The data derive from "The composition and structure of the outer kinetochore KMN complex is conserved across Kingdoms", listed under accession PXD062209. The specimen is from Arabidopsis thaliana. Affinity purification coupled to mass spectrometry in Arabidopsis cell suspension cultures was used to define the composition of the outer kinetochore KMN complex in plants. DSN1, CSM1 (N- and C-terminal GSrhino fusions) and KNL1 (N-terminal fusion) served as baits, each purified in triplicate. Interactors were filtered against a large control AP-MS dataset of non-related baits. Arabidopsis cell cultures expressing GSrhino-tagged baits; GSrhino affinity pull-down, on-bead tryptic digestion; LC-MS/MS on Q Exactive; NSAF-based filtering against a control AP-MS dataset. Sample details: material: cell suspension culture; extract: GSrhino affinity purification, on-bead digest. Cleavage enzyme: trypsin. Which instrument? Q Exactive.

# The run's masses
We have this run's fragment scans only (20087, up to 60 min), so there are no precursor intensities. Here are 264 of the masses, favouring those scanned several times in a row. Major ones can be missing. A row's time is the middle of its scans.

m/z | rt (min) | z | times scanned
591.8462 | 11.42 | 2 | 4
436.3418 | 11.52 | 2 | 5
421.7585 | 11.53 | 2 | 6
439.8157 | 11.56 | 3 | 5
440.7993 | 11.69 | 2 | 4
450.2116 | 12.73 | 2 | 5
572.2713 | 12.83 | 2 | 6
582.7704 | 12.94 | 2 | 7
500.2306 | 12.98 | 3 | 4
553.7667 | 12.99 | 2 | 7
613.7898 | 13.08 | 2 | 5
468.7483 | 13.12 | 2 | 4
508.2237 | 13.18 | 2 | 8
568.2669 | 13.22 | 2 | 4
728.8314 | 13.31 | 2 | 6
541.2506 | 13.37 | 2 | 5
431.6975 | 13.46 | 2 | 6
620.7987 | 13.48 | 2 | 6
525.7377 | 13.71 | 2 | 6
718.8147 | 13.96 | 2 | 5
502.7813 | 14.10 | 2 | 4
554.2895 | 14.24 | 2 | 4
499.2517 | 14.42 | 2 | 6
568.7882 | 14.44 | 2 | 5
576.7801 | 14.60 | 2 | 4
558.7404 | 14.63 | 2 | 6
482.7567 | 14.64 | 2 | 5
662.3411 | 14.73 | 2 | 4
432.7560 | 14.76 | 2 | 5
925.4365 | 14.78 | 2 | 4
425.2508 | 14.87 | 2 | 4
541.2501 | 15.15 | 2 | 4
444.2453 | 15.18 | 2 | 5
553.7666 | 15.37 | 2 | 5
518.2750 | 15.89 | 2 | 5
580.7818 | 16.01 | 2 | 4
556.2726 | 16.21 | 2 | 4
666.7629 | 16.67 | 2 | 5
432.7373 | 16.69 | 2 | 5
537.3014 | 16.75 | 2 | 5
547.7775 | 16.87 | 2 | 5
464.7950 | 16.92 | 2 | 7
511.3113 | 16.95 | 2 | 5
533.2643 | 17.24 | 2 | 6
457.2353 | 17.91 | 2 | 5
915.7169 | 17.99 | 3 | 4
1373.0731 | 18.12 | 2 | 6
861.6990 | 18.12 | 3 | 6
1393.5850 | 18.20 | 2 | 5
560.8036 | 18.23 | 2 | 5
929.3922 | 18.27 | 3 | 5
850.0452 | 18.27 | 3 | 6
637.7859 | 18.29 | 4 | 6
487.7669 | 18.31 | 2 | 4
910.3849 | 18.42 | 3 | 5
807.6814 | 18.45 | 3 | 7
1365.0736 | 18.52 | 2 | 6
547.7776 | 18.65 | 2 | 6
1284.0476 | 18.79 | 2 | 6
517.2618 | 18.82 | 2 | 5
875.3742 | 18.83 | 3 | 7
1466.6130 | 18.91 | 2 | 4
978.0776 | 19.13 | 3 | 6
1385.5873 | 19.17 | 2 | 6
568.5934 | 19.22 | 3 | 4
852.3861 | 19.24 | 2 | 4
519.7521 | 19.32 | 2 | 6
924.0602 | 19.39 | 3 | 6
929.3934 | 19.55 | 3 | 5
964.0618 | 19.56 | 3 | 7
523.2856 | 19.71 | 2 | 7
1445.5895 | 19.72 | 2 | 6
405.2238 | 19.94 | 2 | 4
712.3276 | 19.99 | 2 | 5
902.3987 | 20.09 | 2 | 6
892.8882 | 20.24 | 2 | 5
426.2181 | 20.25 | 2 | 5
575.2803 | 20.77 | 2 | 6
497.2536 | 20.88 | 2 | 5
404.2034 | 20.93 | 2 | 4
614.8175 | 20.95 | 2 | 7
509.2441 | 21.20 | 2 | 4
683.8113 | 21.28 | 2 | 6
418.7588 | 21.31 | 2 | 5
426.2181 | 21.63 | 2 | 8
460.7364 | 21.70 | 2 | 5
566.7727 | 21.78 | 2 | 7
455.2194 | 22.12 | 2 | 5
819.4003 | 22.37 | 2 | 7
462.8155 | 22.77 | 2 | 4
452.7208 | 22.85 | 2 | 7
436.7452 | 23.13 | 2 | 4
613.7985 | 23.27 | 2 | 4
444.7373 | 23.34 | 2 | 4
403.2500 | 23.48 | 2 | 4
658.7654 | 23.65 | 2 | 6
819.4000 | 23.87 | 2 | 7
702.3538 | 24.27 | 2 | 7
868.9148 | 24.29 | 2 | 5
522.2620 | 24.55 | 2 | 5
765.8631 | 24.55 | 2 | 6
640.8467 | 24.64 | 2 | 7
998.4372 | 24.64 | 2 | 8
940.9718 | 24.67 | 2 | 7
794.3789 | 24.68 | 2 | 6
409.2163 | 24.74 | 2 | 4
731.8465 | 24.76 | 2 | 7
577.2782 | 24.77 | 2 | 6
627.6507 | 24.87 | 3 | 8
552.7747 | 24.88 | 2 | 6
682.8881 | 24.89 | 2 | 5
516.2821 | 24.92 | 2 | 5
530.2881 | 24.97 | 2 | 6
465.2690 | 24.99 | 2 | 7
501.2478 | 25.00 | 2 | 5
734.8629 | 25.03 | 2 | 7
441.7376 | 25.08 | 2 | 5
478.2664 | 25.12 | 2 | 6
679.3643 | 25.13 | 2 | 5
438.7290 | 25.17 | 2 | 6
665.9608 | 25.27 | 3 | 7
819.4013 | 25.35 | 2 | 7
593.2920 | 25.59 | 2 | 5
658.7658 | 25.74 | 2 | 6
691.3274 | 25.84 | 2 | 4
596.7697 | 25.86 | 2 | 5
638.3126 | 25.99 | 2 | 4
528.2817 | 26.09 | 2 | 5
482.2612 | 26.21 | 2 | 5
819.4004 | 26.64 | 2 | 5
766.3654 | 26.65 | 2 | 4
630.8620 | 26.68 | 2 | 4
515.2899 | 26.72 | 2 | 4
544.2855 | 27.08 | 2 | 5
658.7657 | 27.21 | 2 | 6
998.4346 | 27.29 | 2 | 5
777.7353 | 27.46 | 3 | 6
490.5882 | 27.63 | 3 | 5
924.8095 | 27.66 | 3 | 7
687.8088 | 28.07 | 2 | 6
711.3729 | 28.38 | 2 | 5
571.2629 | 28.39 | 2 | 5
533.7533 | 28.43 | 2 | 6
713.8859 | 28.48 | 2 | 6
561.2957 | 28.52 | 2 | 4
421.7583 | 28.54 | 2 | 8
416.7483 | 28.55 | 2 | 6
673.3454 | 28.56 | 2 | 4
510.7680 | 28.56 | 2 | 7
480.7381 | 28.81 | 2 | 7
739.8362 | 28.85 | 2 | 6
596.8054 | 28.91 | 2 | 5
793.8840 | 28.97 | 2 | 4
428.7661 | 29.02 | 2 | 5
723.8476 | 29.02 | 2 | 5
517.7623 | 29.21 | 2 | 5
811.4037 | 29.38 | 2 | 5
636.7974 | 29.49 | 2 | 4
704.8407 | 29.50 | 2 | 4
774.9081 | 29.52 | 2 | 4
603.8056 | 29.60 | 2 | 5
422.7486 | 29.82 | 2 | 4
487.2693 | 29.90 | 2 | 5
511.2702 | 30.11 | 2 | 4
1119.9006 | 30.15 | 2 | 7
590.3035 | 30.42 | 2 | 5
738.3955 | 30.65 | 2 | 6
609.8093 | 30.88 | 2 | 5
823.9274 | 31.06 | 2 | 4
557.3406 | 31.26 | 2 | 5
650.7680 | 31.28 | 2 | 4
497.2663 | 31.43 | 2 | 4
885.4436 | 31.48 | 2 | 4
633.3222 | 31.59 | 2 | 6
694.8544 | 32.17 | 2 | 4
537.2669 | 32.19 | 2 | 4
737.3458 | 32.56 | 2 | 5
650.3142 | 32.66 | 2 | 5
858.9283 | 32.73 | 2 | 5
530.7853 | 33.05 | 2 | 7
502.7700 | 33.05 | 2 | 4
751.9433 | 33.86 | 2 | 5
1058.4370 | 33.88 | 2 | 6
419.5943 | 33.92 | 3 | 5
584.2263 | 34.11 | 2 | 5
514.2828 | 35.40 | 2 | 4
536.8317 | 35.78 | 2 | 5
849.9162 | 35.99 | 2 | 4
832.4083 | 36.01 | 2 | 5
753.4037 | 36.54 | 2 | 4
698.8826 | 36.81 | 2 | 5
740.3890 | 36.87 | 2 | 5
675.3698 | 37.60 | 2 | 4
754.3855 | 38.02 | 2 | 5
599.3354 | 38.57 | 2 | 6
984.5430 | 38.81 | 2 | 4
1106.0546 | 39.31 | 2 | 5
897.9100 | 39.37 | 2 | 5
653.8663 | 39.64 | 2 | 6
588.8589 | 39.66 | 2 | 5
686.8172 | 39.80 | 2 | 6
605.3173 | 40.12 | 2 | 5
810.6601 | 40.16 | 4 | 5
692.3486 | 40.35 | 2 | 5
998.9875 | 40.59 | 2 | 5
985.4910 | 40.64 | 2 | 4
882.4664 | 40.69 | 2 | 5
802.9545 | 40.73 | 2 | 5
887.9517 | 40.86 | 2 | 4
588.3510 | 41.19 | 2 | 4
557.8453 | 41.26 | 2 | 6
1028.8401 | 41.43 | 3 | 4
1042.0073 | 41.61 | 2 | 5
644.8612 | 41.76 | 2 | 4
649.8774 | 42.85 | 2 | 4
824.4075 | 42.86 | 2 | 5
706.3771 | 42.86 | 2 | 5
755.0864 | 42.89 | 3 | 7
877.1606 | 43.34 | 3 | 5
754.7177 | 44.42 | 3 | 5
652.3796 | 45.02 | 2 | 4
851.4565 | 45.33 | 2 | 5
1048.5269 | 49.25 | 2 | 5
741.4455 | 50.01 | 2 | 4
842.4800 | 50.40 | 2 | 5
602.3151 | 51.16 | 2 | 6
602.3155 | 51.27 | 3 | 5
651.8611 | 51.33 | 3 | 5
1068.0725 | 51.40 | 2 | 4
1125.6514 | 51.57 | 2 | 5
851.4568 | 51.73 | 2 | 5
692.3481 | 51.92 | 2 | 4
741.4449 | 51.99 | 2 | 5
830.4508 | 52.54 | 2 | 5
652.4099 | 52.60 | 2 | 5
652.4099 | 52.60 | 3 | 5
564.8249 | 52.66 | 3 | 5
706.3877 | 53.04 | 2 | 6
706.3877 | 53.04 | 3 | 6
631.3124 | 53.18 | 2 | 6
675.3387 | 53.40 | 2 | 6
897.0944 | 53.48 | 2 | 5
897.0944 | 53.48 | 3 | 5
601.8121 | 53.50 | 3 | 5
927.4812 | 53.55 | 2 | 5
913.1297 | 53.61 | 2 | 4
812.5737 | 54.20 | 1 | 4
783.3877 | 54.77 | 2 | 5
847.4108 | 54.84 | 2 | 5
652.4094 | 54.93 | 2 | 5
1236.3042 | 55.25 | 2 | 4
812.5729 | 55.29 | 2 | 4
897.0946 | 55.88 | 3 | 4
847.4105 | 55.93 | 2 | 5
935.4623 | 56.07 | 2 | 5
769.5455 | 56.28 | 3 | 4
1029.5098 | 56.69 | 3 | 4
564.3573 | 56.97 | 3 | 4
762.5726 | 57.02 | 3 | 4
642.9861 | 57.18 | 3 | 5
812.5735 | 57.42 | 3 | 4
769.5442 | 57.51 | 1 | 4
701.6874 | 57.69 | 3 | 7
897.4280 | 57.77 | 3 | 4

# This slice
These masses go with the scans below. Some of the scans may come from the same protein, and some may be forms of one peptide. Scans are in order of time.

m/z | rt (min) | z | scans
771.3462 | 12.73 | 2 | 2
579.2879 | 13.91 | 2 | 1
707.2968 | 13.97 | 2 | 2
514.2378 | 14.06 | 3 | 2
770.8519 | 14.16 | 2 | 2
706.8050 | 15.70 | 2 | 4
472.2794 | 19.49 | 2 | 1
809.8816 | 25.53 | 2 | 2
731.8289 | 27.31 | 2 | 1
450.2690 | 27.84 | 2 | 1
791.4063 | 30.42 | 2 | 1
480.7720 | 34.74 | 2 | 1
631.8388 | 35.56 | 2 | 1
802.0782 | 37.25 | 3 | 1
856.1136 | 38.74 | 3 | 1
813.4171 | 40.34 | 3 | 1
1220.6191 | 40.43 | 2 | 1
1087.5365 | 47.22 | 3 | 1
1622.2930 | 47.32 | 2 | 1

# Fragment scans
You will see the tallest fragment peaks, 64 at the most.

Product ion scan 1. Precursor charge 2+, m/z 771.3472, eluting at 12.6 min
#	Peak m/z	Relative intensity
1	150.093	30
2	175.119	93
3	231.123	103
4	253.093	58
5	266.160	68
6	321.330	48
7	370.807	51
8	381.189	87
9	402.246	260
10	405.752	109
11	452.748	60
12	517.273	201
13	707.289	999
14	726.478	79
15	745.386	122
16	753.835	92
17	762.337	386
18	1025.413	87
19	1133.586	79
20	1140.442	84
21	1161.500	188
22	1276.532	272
Ion assignments: y1 +R at 175.119, y3 +VQ at 402.246, y4 +D at 517.273, y6 +LN[+0.9840] at 745.386, y10 at 1161.500, y11 +D at 1276.532, y12++ +H at 707.289, b2 +KH at 266.160, b3 +D at 381.189, b9 at 1025.413, b10 +D at 1140.442, precursor-H2O++ at 762.337, int HD at 253.093
Best candidate: KHDGDEDLN[+0.9840]DVQR (prob. 0.99)

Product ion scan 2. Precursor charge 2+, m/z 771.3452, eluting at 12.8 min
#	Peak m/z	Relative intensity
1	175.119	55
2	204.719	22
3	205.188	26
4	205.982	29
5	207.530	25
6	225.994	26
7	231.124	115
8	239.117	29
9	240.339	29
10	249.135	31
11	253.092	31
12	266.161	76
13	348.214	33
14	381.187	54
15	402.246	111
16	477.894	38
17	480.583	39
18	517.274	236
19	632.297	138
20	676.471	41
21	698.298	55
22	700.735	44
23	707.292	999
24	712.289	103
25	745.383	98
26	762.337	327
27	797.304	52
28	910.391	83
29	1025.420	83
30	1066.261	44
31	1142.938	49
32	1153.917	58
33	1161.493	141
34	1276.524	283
Same precursor as scan 1 and at about the same time. Shared peaks include that scan's b9, y1, y3, y4, y6, y10, y11 and y12++.
Ion assignments: y1 +R at 175.119, y3 +VQ at 402.246, y4 +D at 517.274, y5 +N[+0.9840] at 632.297, y6 +L at 745.383, y10 at 1161.493, y11 +D at 1276.524, y12++ +H at 707.292, b2 +KH at 266.161, b3 +D at 381.187, b7 at 797.304, b8 +L at 910.391, b9 +N[+0.9840] at 1025.420, y12-H2O++ at 698.298, b2-NH3 at 249.135, precursor-H2O++ at 762.337, int HD at 253.092
Best candidate: KHDGDEDLN[+0.9840]DVQR (prob. 0.99)

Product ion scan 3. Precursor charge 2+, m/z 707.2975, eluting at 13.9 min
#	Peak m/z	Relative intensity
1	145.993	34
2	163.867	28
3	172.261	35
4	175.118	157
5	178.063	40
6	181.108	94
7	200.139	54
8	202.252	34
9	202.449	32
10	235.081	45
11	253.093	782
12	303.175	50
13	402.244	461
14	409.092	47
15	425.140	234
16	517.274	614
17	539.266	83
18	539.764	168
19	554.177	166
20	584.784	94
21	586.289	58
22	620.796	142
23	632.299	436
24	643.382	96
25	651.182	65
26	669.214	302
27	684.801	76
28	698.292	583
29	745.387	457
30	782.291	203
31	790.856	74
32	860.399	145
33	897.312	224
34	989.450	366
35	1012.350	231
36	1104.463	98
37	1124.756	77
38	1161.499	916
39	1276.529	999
Compared with scan 2, the neutral mass is about 128.10 Da lighter. The peaks in common include scan 2's y1, y3, y4, y5, y6, y10 and y11. Moved by the same mass: that scan's b3 to 253.093 (b2 here), b7 to 669.214 (b6 here), b8 to 782.291 (b7 here), b9 to 897.312 (b8 here).
Ion assignments: y1 +R at 175.118, y2 +Q at 303.175, y3 +V at 402.244, y4 +D at 517.274, y5 +N[+0.9840] at 632.299, y6 +L at 745.387, y7 +D at 860.399, y8 +E at 989.450, y9 +D at 1104.463, y10 +G at 1161.499, y11 +D at 1276.529, b2 +HD at 253.093, b4 +GD at 425.140, b5 +E at 554.177, b6 +D at 669.214, b7 +L at 782.291, b8 +N[+0.9840] at 897.312, b9 +D at 1012.350, b2-H2O at 235.081, precursor-H2O++ at 698.292
Best candidate: HDGDEDLN[+0.9840]DVQR (prob. 0.99)

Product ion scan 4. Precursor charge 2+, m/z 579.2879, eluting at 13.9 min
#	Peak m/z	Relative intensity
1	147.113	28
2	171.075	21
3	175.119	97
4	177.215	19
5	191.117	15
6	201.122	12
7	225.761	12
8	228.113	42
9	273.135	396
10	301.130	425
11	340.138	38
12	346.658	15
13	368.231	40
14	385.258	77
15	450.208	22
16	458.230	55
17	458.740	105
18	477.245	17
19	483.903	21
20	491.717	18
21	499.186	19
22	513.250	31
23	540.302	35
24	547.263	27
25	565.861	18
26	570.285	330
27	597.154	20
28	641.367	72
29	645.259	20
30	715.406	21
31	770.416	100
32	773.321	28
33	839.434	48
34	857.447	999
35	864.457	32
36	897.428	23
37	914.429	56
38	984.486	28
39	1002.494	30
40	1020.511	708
Ion assignments: y1 +R at 175.119, y3 +PL at 385.258, y5 +QQ at 641.367, y6 +E at 770.416, y7 +S at 857.447, y8 +Y at 1020.511, b2 +HY at 301.130, b5 +SEQ at 645.259, b6 +Q at 773.321, y3-NH3 at 368.231, y7-H2O at 839.434, y8-H2O at 1002.494, a2 at 273.135, precursor-H2O++ at 570.285
Best candidate: HYSEQQPLR (prob. 0.99)

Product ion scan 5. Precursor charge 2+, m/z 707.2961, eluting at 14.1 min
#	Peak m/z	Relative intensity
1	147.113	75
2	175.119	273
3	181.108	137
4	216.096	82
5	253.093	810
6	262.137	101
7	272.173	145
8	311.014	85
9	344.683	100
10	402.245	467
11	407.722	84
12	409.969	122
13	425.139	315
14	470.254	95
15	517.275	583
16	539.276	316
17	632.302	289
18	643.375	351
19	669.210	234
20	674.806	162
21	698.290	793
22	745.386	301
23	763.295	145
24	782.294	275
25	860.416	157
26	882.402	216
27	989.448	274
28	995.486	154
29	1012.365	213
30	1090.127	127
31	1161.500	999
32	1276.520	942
Same precursor as scan 3 and at about the same time. The peaks in common include that scan's y3, y4, y5, y6, y7, y8, y10 and y11.
Ion assignments: y1 +R at 175.119, y3 +VQ at 402.245, y4 +D at 517.275, y5 +N[+0.9840] at 632.302, y6 +L at 745.386, y7 +D at 860.416, y8 +E at 989.448, y10 +GD at 1161.500, y11 +D at 1276.520, b2 +HD at 253.093, b4 +GD at 425.139, b6 +ED at 669.210, b7 +L at 782.294, b9 +N[+0.9840]D at 1012.365, precursor-H2O++ at 698.290
Best candidate: HDGDEDLN[+0.9840]DVQR (prob. 0.99)

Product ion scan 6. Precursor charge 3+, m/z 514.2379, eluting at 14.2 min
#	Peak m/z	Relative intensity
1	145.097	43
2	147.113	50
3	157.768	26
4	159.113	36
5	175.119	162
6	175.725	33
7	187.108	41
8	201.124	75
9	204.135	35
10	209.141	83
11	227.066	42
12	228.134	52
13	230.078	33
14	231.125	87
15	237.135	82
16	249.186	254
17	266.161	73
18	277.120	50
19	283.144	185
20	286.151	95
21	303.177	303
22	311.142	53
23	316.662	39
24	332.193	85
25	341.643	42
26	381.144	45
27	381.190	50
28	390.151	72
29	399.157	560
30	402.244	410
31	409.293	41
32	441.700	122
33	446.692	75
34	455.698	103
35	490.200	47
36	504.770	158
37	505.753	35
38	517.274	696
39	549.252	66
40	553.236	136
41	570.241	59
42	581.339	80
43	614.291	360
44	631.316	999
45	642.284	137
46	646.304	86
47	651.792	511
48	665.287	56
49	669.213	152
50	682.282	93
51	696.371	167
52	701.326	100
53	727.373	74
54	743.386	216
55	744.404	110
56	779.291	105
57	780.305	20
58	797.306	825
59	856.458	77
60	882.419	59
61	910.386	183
Against scan 2, this peptide measures about 0.98 Da lighter. The peaks in common include scan 2's b2, b3, b7, b8, y1, y3 and y4. Moved by the same mass: scan 2's y5 to 631.316, y6 to 744.404.
Ion assignments: y1 +R at 175.119, y2 +Q at 303.177, y3 +V at 402.244, y4 +D at 517.274, y5 +N at 631.316, y6 +L at 744.404, b2 +KH at 266.161, b3 +D at 381.190, b5 +GD at 553.236, b5++ at 277.120, b6 +E at 682.282, b6++ at 341.643, b7 +D at 797.306, b7++ at 399.157, b8 +L at 910.386, b8++ at 455.698, y2-NH3 at 286.151, y5-NH3 at 614.291, y6-NH3 at 727.373, b7-H2O at 779.291, b7-H2O++ at 390.151, b8-H2O++ at 446.692, int LN at 228.134, int ND at 230.078
Best candidate: KHDGDEDLNDVQR (prob. 0.99)

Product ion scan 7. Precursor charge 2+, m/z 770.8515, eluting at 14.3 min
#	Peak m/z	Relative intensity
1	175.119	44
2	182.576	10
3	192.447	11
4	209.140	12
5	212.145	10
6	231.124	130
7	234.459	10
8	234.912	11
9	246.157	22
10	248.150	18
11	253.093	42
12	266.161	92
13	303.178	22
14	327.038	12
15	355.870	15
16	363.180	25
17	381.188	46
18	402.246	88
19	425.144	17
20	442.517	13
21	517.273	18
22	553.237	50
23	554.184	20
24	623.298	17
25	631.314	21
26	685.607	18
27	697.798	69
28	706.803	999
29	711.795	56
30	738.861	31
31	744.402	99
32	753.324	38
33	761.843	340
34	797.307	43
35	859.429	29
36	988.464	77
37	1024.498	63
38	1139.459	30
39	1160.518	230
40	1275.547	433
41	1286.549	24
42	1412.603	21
Same neutral mass as scan 6, at another charge and at about the same time. Shared peaks include that scan's b5, b7, y1, y2, y3, y4, y5 and y6.
Ion assignments: y1 +R at 175.119, y2 +Q at 303.178, y3 +V at 402.246, y4 +D at 517.273, y5 +N at 631.314, y6 +L at 744.402, y7 +D at 859.429, y8 +E at 988.464, y10 +GD at 1160.518, y11 +D at 1275.547, y12 +H at 1412.603, y12++ at 706.803, b2 +KH at 266.161, b3 +D at 381.188, b5 +GD at 553.237, b7 +ED at 797.307, b10 +LND at 1139.459, y12-H2O++ at 697.798, b2-H2O at 248.150, b3-H2O at 363.180, precursor-H2O++ at 761.843, int HD at 253.093, int HDGD at 425.144
Best candidate: KHDGDEDLNDVQR (prob. 0.99)

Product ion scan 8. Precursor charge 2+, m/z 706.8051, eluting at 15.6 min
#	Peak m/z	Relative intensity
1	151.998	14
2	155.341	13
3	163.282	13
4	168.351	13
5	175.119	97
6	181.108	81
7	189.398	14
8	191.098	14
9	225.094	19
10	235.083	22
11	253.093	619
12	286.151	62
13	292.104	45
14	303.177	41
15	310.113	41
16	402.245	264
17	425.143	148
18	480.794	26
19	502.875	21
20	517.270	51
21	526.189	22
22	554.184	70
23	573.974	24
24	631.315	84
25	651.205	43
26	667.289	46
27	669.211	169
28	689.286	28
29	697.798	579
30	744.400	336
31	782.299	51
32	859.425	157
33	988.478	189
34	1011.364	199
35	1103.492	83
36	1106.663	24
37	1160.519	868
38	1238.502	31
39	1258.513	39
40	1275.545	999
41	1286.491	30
Compared with scan 5, the neutral mass is about 0.98 Da lighter. Shared peaks include that scan's b2, b4, b6, b7, y1, y3 and y4. Moved by the same mass: that scan's b9 to 1011.364, y5 to 631.315, y6 to 744.400, y7 to 859.425, y8 to 988.478.
Ion assignments: y1 +R at 175.119, y2 +Q at 303.177, y3 +V at 402.245, y4 +D at 517.270, y5 +N at 631.315, y6 +L at 744.400, y7 +D at 859.425, y8 +E at 988.478, y9 +D at 1103.492, y10 +G at 1160.519, y11 +D at 1275.545, b2 +HD at 253.093, b3 +G at 310.113, b4 +D at 425.143, b5 +E at 554.184, b6 +D at 669.211, b7 +L at 782.299, b9 +ND at 1011.364, b11 +VQ at 1238.502, y2-NH3 at 286.151, y11-NH3 at 1258.513, b2-H2O at 235.083, b3-H2O at 292.104, b6-H2O at 651.205, a2 at 225.094, a5 at 526.189, precursor-H2O++ at 697.798
Best candidate: HDGDEDLNDVQR (prob. 0.99)

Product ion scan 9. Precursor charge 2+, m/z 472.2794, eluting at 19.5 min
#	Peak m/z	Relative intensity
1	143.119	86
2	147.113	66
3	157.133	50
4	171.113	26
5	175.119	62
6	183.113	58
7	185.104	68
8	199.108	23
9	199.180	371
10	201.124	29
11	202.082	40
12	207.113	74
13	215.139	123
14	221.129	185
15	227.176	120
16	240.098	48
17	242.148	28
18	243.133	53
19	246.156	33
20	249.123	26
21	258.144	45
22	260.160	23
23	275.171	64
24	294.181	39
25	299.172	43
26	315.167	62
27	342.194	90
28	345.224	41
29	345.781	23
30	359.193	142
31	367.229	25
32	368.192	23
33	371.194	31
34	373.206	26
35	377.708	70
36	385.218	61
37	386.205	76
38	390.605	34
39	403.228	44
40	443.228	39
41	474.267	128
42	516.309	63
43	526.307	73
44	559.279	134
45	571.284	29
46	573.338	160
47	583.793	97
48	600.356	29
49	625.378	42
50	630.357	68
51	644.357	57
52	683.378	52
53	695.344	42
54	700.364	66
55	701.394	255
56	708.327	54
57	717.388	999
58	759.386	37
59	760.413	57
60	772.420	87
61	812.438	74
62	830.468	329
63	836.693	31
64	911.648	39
Ion assignments: y1 +K at 147.113, y2 +Q at 275.171, y3 +Q at 403.228, y4 +L at 516.309, y5 +N at 630.357, y6 +S at 717.388, y6++ at 359.193, y7 +L at 830.468, b2 +IL at 227.176, y2-NH3 at 258.144, y3-H2O at 385.218, y3-NH3 at 386.205, y6-NH3 at 700.364, a2 at 199.180, int LS-H2O at 183.113, int LS at 201.124, int SN at 202.082, int LQ at 242.148, int LSN at 315.167
Best candidate: ILSNLQQK (prob. 0.90)

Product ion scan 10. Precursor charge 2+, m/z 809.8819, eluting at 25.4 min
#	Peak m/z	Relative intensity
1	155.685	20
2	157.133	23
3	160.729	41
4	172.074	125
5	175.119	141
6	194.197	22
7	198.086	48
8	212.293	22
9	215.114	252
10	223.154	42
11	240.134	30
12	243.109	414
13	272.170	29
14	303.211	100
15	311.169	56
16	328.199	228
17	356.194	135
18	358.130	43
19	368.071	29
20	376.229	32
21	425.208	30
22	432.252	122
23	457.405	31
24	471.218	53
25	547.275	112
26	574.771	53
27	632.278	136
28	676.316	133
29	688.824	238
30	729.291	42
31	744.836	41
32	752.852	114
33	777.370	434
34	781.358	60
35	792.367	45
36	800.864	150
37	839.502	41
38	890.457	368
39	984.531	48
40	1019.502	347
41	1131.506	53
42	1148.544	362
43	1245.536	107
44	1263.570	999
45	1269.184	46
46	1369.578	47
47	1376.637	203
Ion assignments: y1 +R at 175.119, y2 +K at 303.211, y3 +E at 432.252, y4 +D at 547.275, y5 +E at 676.316, y6 +T at 777.370, y7 +L at 890.457, y8 +E at 1019.502, y9 +E at 1148.544, y9++ at 574.771, y10 +D at 1263.570, y10++ at 632.278, y11 +I at 1376.637, y11++ at 688.824, y13++ +GA at 752.852, y14++ +G at 781.358, b3 +GGG at 172.074, b4 +A at 243.109, b5 +I at 356.194, b6 +D at 471.218, b8 +EE at 729.291, y9-NH3 at 1131.506, y10-H2O at 1245.536, a4 at 215.114, precursor-H2O++ at 800.864
Best candidate: GGGAIDEELTEDEKR (prob. 0.99)

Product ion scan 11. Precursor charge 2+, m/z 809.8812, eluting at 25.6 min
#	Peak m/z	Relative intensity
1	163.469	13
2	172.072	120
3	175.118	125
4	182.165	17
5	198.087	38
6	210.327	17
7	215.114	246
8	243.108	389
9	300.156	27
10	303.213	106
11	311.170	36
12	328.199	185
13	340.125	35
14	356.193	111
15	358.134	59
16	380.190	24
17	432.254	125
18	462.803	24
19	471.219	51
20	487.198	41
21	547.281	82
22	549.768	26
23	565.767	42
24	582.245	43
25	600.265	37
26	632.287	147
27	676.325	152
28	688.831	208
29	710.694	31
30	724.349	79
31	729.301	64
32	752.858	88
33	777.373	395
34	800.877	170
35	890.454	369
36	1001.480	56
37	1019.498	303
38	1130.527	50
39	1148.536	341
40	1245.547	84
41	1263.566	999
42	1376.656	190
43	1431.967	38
Same precursor as scan 10 and at about the same time. Recurring here: that scan's y7, y8, y9, y10, y10++, y11, y11++ and y13++.
Ion assignments: y1 +R at 175.118, y2 +K at 303.213, y3 +E at 432.254, y4 +D at 547.281, y5 +E at 676.325, y6 +T at 777.373, y7 +L at 890.454, y8 +E at 1019.498, y9 +E at 1148.536, y10 +D at 1263.566, y10++ at 632.287, y11 +I at 1376.656, y11++ at 688.831, y12++ +A at 724.349, y13++ +G at 752.858, b3 +GGG at 172.072, b4 +A at 243.108, b5 +I at 356.193, b6 +D at 471.219, b7 +E at 600.265, b8 +E at 729.301, y8-H2O at 1001.480, y9-H2O at 1130.527, y9-H2O++ at 565.767, y10-H2O at 1245.547, b7-H2O at 582.245, a4 at 215.114, a5 at 328.199, precursor-H2O++ at 800.877, int AID at 300.156
Best candidate: GGGAIDEELTEDEKR (prob. 0.99)

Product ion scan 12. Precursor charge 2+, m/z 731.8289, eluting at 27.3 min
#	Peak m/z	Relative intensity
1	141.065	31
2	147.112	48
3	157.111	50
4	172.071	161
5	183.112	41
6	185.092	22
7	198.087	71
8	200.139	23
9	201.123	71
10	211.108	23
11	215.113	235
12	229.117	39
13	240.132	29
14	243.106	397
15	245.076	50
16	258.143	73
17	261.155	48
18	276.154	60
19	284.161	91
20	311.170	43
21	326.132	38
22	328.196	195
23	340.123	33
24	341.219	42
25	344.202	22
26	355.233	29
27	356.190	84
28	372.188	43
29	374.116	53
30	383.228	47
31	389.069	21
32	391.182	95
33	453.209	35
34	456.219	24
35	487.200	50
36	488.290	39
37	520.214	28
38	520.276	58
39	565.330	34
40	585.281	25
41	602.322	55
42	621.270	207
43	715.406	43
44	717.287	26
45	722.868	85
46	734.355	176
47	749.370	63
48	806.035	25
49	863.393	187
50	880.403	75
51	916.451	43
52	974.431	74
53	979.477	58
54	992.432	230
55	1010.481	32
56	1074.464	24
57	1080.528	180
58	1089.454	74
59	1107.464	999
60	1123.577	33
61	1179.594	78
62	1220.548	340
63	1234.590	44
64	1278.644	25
Against scan 11, the neutral mass is about 156.10 Da lighter. The peaks in common include that scan's b3, b4 and b5. Shifted by that mass: that scan's y2 to 147.112 (y1 here), y3 to 276.154 (y2 here), y4 to 391.182 (y3 here), y6 to 621.270 (y5 here), y7 to 734.355 (y6 here).
Ion assignments: y1 +K at 147.112, y2 +E at 276.154, y3 +D at 391.182, y5 +TE at 621.270, y6 +L at 734.355, y7 +E at 863.393, y8 +E at 992.432, y9 +D at 1107.464, y10 +I at 1220.548, b3 +GGG at 172.071, b4 +A at 243.106, b5 +I at 356.190, y2-H2O at 258.143, y8-H2O at 974.431, y9-H2O at 1089.454, b6-H2O at 453.209, a4 at 215.113, a5 at 328.196, int ID-CO at 201.123, int ID at 229.117, int DE at 245.076, int DEE at 374.116, int IDEE at 487.200
Best candidate: GGGAIDEELTEDEK (prob. 0.99)

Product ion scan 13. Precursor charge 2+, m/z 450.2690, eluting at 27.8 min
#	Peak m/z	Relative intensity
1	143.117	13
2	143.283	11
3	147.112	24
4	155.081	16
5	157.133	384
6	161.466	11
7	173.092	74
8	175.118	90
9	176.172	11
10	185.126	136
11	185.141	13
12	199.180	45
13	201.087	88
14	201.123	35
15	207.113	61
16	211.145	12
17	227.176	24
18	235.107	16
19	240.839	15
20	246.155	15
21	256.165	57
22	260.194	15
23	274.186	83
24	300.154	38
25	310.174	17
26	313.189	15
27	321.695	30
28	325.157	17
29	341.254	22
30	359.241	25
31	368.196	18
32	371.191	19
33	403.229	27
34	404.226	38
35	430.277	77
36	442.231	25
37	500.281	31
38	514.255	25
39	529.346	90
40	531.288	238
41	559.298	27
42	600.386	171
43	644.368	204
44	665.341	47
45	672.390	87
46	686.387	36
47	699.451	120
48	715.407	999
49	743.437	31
Ion assignments: y1 +R at 175.118, y2 +A at 246.155, y3 +L at 359.241, y4 +A at 430.277, y5 +V at 529.346, y6 +A at 600.386, y7 +V at 699.451, b2 +AE at 201.087, b3 +V at 300.154, b4 +A at 371.191, a2 at 173.092
Best candidate: AEVAVALAR (prob. 0.98)
Further peaks fit a co-eluting peptide: AIALQEVR/2 at m/z 450.27, with b2 at 185.126, b3 at 256.165, y2 at 274.186, y3 at 403.229, y4 at 531.288, y5 at 644.368, y6 at 715.407

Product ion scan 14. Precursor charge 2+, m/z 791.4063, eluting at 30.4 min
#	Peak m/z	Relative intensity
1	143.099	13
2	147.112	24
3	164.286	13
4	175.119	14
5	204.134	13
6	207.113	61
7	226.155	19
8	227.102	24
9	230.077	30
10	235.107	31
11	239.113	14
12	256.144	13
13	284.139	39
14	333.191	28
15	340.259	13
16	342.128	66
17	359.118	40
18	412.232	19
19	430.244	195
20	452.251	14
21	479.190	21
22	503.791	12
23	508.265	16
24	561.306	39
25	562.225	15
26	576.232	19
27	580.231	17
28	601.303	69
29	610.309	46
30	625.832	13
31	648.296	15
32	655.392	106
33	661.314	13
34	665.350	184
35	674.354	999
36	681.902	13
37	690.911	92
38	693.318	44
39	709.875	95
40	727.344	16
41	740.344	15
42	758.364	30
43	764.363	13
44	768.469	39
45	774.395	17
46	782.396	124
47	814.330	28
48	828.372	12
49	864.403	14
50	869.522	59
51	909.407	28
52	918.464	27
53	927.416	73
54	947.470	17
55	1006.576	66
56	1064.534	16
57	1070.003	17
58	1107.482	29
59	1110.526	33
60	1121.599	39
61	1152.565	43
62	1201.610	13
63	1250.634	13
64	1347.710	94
Ion assignments: y1 +K at 147.112, y2 +W at 333.191, y3 +P at 430.244, y5 +PK at 655.392, y6 +L at 768.469, y7 +T at 869.522, y8 +H at 1006.576, y8++ at 503.791, y9 +D at 1121.599, y9++ at 561.306, y10 +E at 1250.634, y10++ at 625.832, y11 +P at 1347.710, y11++ at 674.354, y12++ +A at 709.875, b2 +YA at 235.107, b5 +PED at 576.232, b7 +HT at 814.330, b8 +L at 927.416, b10 +PK at 1152.565, y3-H2O at 412.232, y11-H2O++ at 665.350, b8-H2O at 909.407, a2 at 207.113, precursor-H2O++ at 782.396, int PK at 226.155, int PE at 227.102, int HT at 239.113, int PW-CO at 256.144, int PW at 284.139, int PED at 342.128, int PEDH at 479.190, int PEDHT at 580.231, int PEDHTL at 693.318
Best candidate: YAPEDHTLPKPWK (prob. 0.99)

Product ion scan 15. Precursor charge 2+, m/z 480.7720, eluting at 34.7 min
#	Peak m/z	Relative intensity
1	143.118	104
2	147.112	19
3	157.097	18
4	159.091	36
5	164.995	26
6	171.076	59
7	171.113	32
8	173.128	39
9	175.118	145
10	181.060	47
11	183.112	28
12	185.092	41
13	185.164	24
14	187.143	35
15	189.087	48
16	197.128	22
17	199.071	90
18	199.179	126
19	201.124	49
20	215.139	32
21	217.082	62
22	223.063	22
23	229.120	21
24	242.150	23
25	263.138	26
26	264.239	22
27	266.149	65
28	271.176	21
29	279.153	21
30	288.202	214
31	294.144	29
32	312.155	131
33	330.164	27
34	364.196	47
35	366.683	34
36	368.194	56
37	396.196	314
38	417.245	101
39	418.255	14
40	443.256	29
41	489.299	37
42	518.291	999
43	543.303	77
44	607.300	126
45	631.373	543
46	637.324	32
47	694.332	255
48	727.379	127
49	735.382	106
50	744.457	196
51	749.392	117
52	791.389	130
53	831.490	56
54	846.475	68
Ion assignments: y1 +R at 175.118, y2 +L at 288.202, y3 +E at 417.245, y4 +T at 518.291, y5 +I at 631.373, y6 +L at 744.457, y7 +S at 831.490, b2 +ES at 217.082, b3 +L at 330.164, y2-NH3 at 271.176, b2-H2O at 199.071, b3-H2O at 312.155, a2 at 189.087, int SL-CO at 173.128, int SL-H2O at 183.112, int IT-CO at 187.143, int IT-H2O at 197.128, int SL at 201.124, int IT at 215.139
Best candidate: ESLITELR (prob. 0.99)

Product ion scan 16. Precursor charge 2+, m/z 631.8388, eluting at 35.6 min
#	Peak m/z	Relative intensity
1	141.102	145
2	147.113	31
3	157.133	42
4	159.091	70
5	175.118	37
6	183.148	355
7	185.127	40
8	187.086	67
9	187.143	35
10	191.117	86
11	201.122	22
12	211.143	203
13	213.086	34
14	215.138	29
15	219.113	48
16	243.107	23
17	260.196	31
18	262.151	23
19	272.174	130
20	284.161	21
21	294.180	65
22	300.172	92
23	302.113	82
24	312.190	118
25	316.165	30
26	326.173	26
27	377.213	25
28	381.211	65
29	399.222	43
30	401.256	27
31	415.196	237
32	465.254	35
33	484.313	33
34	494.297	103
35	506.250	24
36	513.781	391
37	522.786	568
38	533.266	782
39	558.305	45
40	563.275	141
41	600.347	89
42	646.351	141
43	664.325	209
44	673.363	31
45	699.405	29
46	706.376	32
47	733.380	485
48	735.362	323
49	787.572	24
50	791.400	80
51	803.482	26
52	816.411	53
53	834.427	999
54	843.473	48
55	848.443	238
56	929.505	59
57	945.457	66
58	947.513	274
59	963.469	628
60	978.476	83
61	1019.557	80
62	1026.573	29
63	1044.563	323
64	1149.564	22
Ion assignments: y1 +R at 175.118, y2 +S at 262.151, y5 +PSS at 533.266, y6 +L at 646.351, y7 +S at 733.380, y8 +T at 834.427, y9 +L at 947.513, y10 +P at 1044.563, y10++ at 522.786, y11++ +A at 558.305, b2 +FA at 219.113, b3 +P at 316.165, y8-H2O at 816.411, y9-H2O at 929.505, y9-H2O++ at 465.254, y10-H2O++ at 513.781, a2 at 191.117, int PL-CO at 183.148, int LT-CO at 187.143, int SL at 201.122, int PL at 211.143, int LT at 215.138, int PLT-H2O at 294.180, int PLT at 312.190, int PLTS at 399.222
Best candidate: FAPLTSLPSSSR (prob. 0.99)

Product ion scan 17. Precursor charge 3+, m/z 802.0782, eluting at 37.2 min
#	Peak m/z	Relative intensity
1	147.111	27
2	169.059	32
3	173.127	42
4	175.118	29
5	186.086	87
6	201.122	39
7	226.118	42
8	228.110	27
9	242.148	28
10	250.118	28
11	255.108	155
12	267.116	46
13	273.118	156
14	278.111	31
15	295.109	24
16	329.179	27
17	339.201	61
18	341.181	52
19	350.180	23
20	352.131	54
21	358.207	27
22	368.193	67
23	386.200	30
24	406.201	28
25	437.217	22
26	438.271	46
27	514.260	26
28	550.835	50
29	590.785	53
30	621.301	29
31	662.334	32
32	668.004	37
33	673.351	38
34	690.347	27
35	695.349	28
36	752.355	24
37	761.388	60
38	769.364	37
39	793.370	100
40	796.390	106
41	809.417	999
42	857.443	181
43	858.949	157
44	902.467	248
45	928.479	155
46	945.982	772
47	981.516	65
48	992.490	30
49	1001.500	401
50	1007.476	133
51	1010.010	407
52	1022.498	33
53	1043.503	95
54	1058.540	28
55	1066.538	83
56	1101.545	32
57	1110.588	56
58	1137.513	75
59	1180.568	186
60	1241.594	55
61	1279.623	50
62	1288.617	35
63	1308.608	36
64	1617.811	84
Ion assignments: y1 +R at 175.118, y4 +SGS at 406.201, y7 +PAV at 673.351, y9 +PS at 857.443, y10 +A at 928.479, y11 +D at 1043.503, y12 +H at 1180.568, y12++ at 590.785, y13 +V at 1279.623, y16 +PQL at 1617.811, y16++ at 809.417, y17++ +V at 858.949, y18++ +S at 902.467, y19++ +S at 945.982, y20++ +Q at 1010.010, b2 +AN at 186.086, b3 +S at 273.118, b4 +L at 386.200, b5 +Q at 514.260, y20-NH3++ at 1001.500, y22-NH3++ at 1101.545, b2-NH3 at 169.059, b3-H2O at 255.108, b4-H2O at 368.193, a4 at 358.207, precursor-NH3+++ at 796.390, int SL-CO at 173.127, int SL at 201.122, int PQ at 226.118, int LQ at 242.148, int SLQ at 329.179, int PQL at 339.201, int VPQL at 438.271, int PQLVHD at 690.347
Best candidate: ANSLQSSVPQLVHDAPSPAVSGSR (prob. 0.99)

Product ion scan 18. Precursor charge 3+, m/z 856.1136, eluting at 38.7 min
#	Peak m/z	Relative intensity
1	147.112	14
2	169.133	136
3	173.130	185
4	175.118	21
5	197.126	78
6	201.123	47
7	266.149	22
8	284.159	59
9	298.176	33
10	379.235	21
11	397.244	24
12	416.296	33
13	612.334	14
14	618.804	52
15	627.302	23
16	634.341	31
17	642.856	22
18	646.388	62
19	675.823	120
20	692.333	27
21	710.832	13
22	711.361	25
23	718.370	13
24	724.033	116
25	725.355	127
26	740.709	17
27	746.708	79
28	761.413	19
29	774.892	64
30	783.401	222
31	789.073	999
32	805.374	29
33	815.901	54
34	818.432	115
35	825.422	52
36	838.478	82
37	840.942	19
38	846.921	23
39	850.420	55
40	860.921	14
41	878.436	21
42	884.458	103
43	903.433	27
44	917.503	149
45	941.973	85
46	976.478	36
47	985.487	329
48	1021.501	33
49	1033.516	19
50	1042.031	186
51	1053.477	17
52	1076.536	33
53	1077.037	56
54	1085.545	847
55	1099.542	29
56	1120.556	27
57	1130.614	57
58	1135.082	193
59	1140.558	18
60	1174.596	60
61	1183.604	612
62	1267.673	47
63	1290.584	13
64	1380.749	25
Ion assignments: y1 +K at 147.112, y3 +IR at 416.296, y5 +TE at 646.388, y6 +D at 761.413, y7 +G at 818.432, y8 +V at 917.503, y10 +NV at 1130.614, y11 +H at 1267.673, y11++ at 634.341, y12 +L at 1380.749, y14++ +HY at 840.942, y15++ +S at 884.458, y16++ +D at 941.973, y17++ +S at 985.487, y18++ +L at 1042.031, y19++ +S at 1085.545, y20++ +V at 1135.082, y21++ +P at 1183.604, b2 +SL at 201.123, b3 +P at 298.176, b4 +V at 397.244, b15++ at 825.422, y17-H2O++ at 976.478, y18-NH3++ at 1033.516, y19-H2O++ at 1076.536, y19-NH3++ at 1077.037, y21-H2O++ at 1174.596, b4-H2O at 379.235, a2 at 173.130, int PV-CO at 169.133, int PV at 197.126, int PVS-H2O at 266.149, int PVS at 284.159
Best candidate: SLPVSLSDSHYLHNVVGDTEIRK (prob. 0.99)

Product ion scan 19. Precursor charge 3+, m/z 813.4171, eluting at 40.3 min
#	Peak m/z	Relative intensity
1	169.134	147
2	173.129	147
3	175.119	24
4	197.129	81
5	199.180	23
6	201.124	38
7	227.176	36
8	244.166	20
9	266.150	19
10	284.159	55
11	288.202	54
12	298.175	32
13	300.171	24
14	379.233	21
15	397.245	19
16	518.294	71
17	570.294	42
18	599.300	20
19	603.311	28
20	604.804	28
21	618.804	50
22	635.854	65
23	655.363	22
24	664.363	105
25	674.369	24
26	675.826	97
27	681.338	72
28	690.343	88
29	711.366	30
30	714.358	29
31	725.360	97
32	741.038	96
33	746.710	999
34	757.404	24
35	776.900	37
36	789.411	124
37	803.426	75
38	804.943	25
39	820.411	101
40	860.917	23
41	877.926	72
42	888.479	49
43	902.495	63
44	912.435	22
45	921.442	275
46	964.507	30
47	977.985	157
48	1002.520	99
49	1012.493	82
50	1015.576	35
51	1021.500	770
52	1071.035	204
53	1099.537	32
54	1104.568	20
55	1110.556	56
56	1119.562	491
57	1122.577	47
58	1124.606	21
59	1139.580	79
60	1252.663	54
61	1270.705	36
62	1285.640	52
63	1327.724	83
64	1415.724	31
Against scan 18, the neutral mass is about 128.09 Da lighter. The peaks in common include that scan's b2, b3 and b4. Moved by the same mass: scan 18's y3 to 288.202 (y2 here), y5 to 518.294 (y4 here), y7 to 690.343 (y6 here), y8 to 789.411 (y7 here), y10 to 1002.520 (y9 here).
Ion assignments: y1 +R at 175.119, y2 +I at 288.202, y4 +TE at 518.294, y6 +GD at 690.343, y7 +V at 789.411, y8 +V at 888.479, y9 +N at 1002.520, y10 +H at 1139.580, y10++ at 570.294, y11 +L at 1252.663, y12 +Y at 1415.724, y13++ +H at 776.900, y14++ +S at 820.411, y15++ +D at 877.926, y16++ +S at 921.442, y17++ +L at 977.985, y18++ +S at 1021.500, y19++ +V at 1071.035, y19+++ at 714.358, y20++ +P at 1119.562, y20+++ at 746.710, b2 +SL at 201.124, b3 +P at 298.175, b4 +V at 397.245, y16-H2O++ at 912.435, y18-H2O++ at 1012.493, y20-H2O++ at 1110.556, b4-H2O at 379.233, a2 at 173.129, int PV-CO at 169.134, int PV at 197.129, int PVS-H2O at 266.150, int PVS at 284.159, int PVSLSD at 599.300
Best candidate: SLPVSLSDSHYLHNVVGDTEIR (prob. 0.99)

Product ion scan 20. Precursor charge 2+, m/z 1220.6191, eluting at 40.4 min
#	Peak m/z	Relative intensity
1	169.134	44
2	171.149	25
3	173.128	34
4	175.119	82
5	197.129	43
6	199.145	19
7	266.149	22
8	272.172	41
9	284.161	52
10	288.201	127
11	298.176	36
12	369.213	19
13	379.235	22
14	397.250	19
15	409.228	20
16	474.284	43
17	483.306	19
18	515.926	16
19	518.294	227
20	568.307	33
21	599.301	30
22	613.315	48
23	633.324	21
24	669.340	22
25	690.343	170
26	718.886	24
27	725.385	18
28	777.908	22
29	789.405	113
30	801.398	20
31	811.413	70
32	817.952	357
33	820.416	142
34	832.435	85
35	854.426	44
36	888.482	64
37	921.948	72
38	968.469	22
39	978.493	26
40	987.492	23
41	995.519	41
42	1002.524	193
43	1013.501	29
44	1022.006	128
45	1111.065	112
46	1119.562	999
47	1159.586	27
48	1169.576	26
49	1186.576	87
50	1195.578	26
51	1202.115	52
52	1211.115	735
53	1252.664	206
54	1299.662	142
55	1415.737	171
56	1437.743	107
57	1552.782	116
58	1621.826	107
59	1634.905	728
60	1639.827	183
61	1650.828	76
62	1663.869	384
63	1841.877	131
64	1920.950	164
Ion assignments: y1 +R at 175.119, y2 +I at 288.201, y4 +TE at 518.294, y5 +D at 633.324, y6 +G at 690.343, y7 +V at 789.405, y8 +V at 888.482, y9 +N at 1002.524, y11 +LH at 1252.664, y12 +Y at 1415.737, y13 +H at 1552.782, y14 +S at 1639.827, y14++ at 820.416, y16 +SD at 1841.877, y20++ at 1119.562, b3 +SLP at 298.176, b4 +V at 397.250, b11 at 1186.576, b12 +L at 1299.662, b18 at 1920.950, y14-H2O at 1621.826, y14-H2O++ at 811.413, b4-H2O at 379.235, a2 at 173.128, precursor-NH3++ at 1211.115, int PV-CO at 169.134, int VV-CO at 171.149, int PV at 197.129, int VV at 199.145, int PVS-H2O at 266.149, int PVS at 284.161, int PVSLSD at 599.301
Best candidate: SLPVSLSDSHYLHNVVGDTEIR as its M+2 isotope (prob. 0.99)

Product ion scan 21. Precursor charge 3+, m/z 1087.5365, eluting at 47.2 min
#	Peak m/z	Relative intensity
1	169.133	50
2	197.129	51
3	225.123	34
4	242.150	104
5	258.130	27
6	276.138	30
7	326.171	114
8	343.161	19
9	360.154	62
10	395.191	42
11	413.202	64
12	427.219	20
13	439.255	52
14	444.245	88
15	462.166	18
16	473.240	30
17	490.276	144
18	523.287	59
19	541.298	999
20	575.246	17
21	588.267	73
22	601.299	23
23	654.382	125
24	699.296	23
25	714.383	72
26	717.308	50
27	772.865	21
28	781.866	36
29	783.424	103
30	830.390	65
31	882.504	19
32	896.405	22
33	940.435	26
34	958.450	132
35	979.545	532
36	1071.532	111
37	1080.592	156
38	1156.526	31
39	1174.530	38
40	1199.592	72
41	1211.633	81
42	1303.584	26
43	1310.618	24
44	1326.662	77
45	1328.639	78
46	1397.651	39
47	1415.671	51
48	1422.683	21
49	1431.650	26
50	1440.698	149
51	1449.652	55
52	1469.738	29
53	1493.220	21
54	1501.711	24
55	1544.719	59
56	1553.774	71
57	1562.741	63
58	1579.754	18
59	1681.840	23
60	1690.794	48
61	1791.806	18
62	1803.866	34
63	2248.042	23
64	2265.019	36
Ion assignments: y4 at 444.245, y5 +P at 541.298, y6 +L at 654.382, y7 +E at 783.424, y9 +PV at 979.545, y9++ at 490.276, y10 +T at 1080.592, b2 +IQ at 242.150, b5 +PFD at 601.299, b6 +I at 714.383, b8 +DE at 958.450, b9 +L at 1071.532, b10 +Q at 1199.592, b11 +E at 1328.639, b12 +S at 1415.671, b13 +F at 1562.741, b14 +Q at 1690.794, b15 +L at 1803.866, y4-NH3 at 427.219, y5-H2O at 523.287, b2-NH3 at 225.123, b8-H2O at 940.435, b11-H2O at 1310.618, b12-H2O at 1397.651, b13-H2O at 1544.719, int PV-CO at 169.133, int PV at 197.129, int PVE at 326.171, int LND at 343.161, int PFD at 360.154, int PPAE at 395.191, int PVEL at 439.255, int PFDI at 473.240, int PFDID at 588.267, int PFDIDE at 717.308
Best candidate: IQPFDIDELQESFQLNDM[+15.9949]TPVELPPAEK as its M+1 isotope (prob. 0.85)

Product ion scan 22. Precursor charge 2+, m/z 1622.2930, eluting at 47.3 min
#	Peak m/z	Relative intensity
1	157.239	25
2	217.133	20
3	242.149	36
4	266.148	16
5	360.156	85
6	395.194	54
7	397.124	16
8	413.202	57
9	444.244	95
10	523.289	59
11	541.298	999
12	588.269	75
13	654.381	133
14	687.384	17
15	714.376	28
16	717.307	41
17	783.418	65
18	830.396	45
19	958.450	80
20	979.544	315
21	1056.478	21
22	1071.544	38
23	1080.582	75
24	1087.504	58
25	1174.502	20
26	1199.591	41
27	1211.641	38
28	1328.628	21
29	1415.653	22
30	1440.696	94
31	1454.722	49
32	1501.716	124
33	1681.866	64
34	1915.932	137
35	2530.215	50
Ion assignments: y4 at 444.244, y5 +P at 541.298, y6 +L at 654.381, y7 +E at 783.418, y9 +PV at 979.544, y10 +T at 1080.582, y11 +M at 1211.641, y13 +ND at 1440.696, y15 +QL at 1681.866, y17 +SF at 1915.932, y22 at 2530.215, y26++ at 1501.716, b2 +IQ at 242.149, b6 at 714.376, b8 +DE at 958.450, b9 +L at 1071.544, b10 +Q at 1199.591, b11 +E at 1328.628, b12 +S at 1415.653, y5-H2O at 523.289, int PPA at 266.148, int PFD at 360.156, int PPAE at 395.194, int PFDID at 588.269, int PFDIDE at 717.307
Best candidate: IQPFDIDELQESFQLNDMTPVELPPAEK (prob. 0.99)

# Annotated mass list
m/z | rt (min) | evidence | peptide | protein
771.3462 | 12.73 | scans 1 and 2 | KHDGDEDLN[+0.9840]DVQR | MED19A
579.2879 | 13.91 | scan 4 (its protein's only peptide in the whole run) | HYSEQQPLR | ARM repeat superfamily protein (Q9LHK2) (rests on one peptide)
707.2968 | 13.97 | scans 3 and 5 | HDGDEDLN[+0.9840]DVQR | MED19A
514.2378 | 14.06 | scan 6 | KHDGDEDLNDVQR | MED19A
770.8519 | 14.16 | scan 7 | KHDGDEDLNDVQR | MED19A
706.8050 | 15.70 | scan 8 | HDGDEDLNDVQR | MED19A
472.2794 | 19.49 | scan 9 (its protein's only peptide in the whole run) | ILSNLQQK | AUG7 (rests on one peptide)
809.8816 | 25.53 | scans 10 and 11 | GGGAIDEELTEDEKR | hypothetical protein (A0A178ULJ7)
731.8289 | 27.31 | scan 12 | GGGAIDEELTEDEK | hypothetical protein (A0A178ULJ7)
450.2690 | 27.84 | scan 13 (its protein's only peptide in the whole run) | AEVAVALAR | RAPTOR1 (rests on one peptide)
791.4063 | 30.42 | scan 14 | YAPEDHTLPKPWK | RH14
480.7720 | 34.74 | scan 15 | ESLITELR | EML3 (or a close relative)
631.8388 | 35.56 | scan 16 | FAPLTSLPSSSR | hypothetical protein (A0A178ULJ7)
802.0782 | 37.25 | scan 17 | ANSLQSSVPQLVHDAPSPAVSGSR | EML3
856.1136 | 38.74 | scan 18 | SLPVSLSDSHYLHNVVGDTEIRK | MED19A
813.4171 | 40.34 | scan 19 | SLPVSLSDSHYLHNVVGDTEIR | MED19A
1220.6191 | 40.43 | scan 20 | SLPVSLSDSHYLHNVVGDTEIR as its M+2 isotope | MED19A
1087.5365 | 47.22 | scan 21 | IQPFDIDELQESFQLNDM[+15.9949]TPVELPPAEK as its M+1 isotope | MED19A
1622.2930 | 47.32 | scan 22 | IQPFDIDELQESFQLNDMTPVELPPAEK | MED19A

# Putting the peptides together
- Scans 1, 2, 3, 5, 6, 7, 8, 18, 19, 20, 21 and 22: 5 peptides of Mediator of RNA polymerase II transcription subunit 19a (MED19A, Q9FMP0). These scans cover residues 37-59, 82-109 and 188-200 of its 221 residues.
- Scans 10, 11, 12 and 16: 3 peptides of hypothetical protein (At5g18540, A0A178ULJ7). These scans cover residues 2-16 and 23-34 of its 168 residues.
- Scans 15 and 17: 2 peptides of Protein EMSY-LIKE 3 (EML3, F4K2F0). These scans cover residues 81-88 and 120-143 of its 397 residues. 1 of the peptides could also come from a close relative.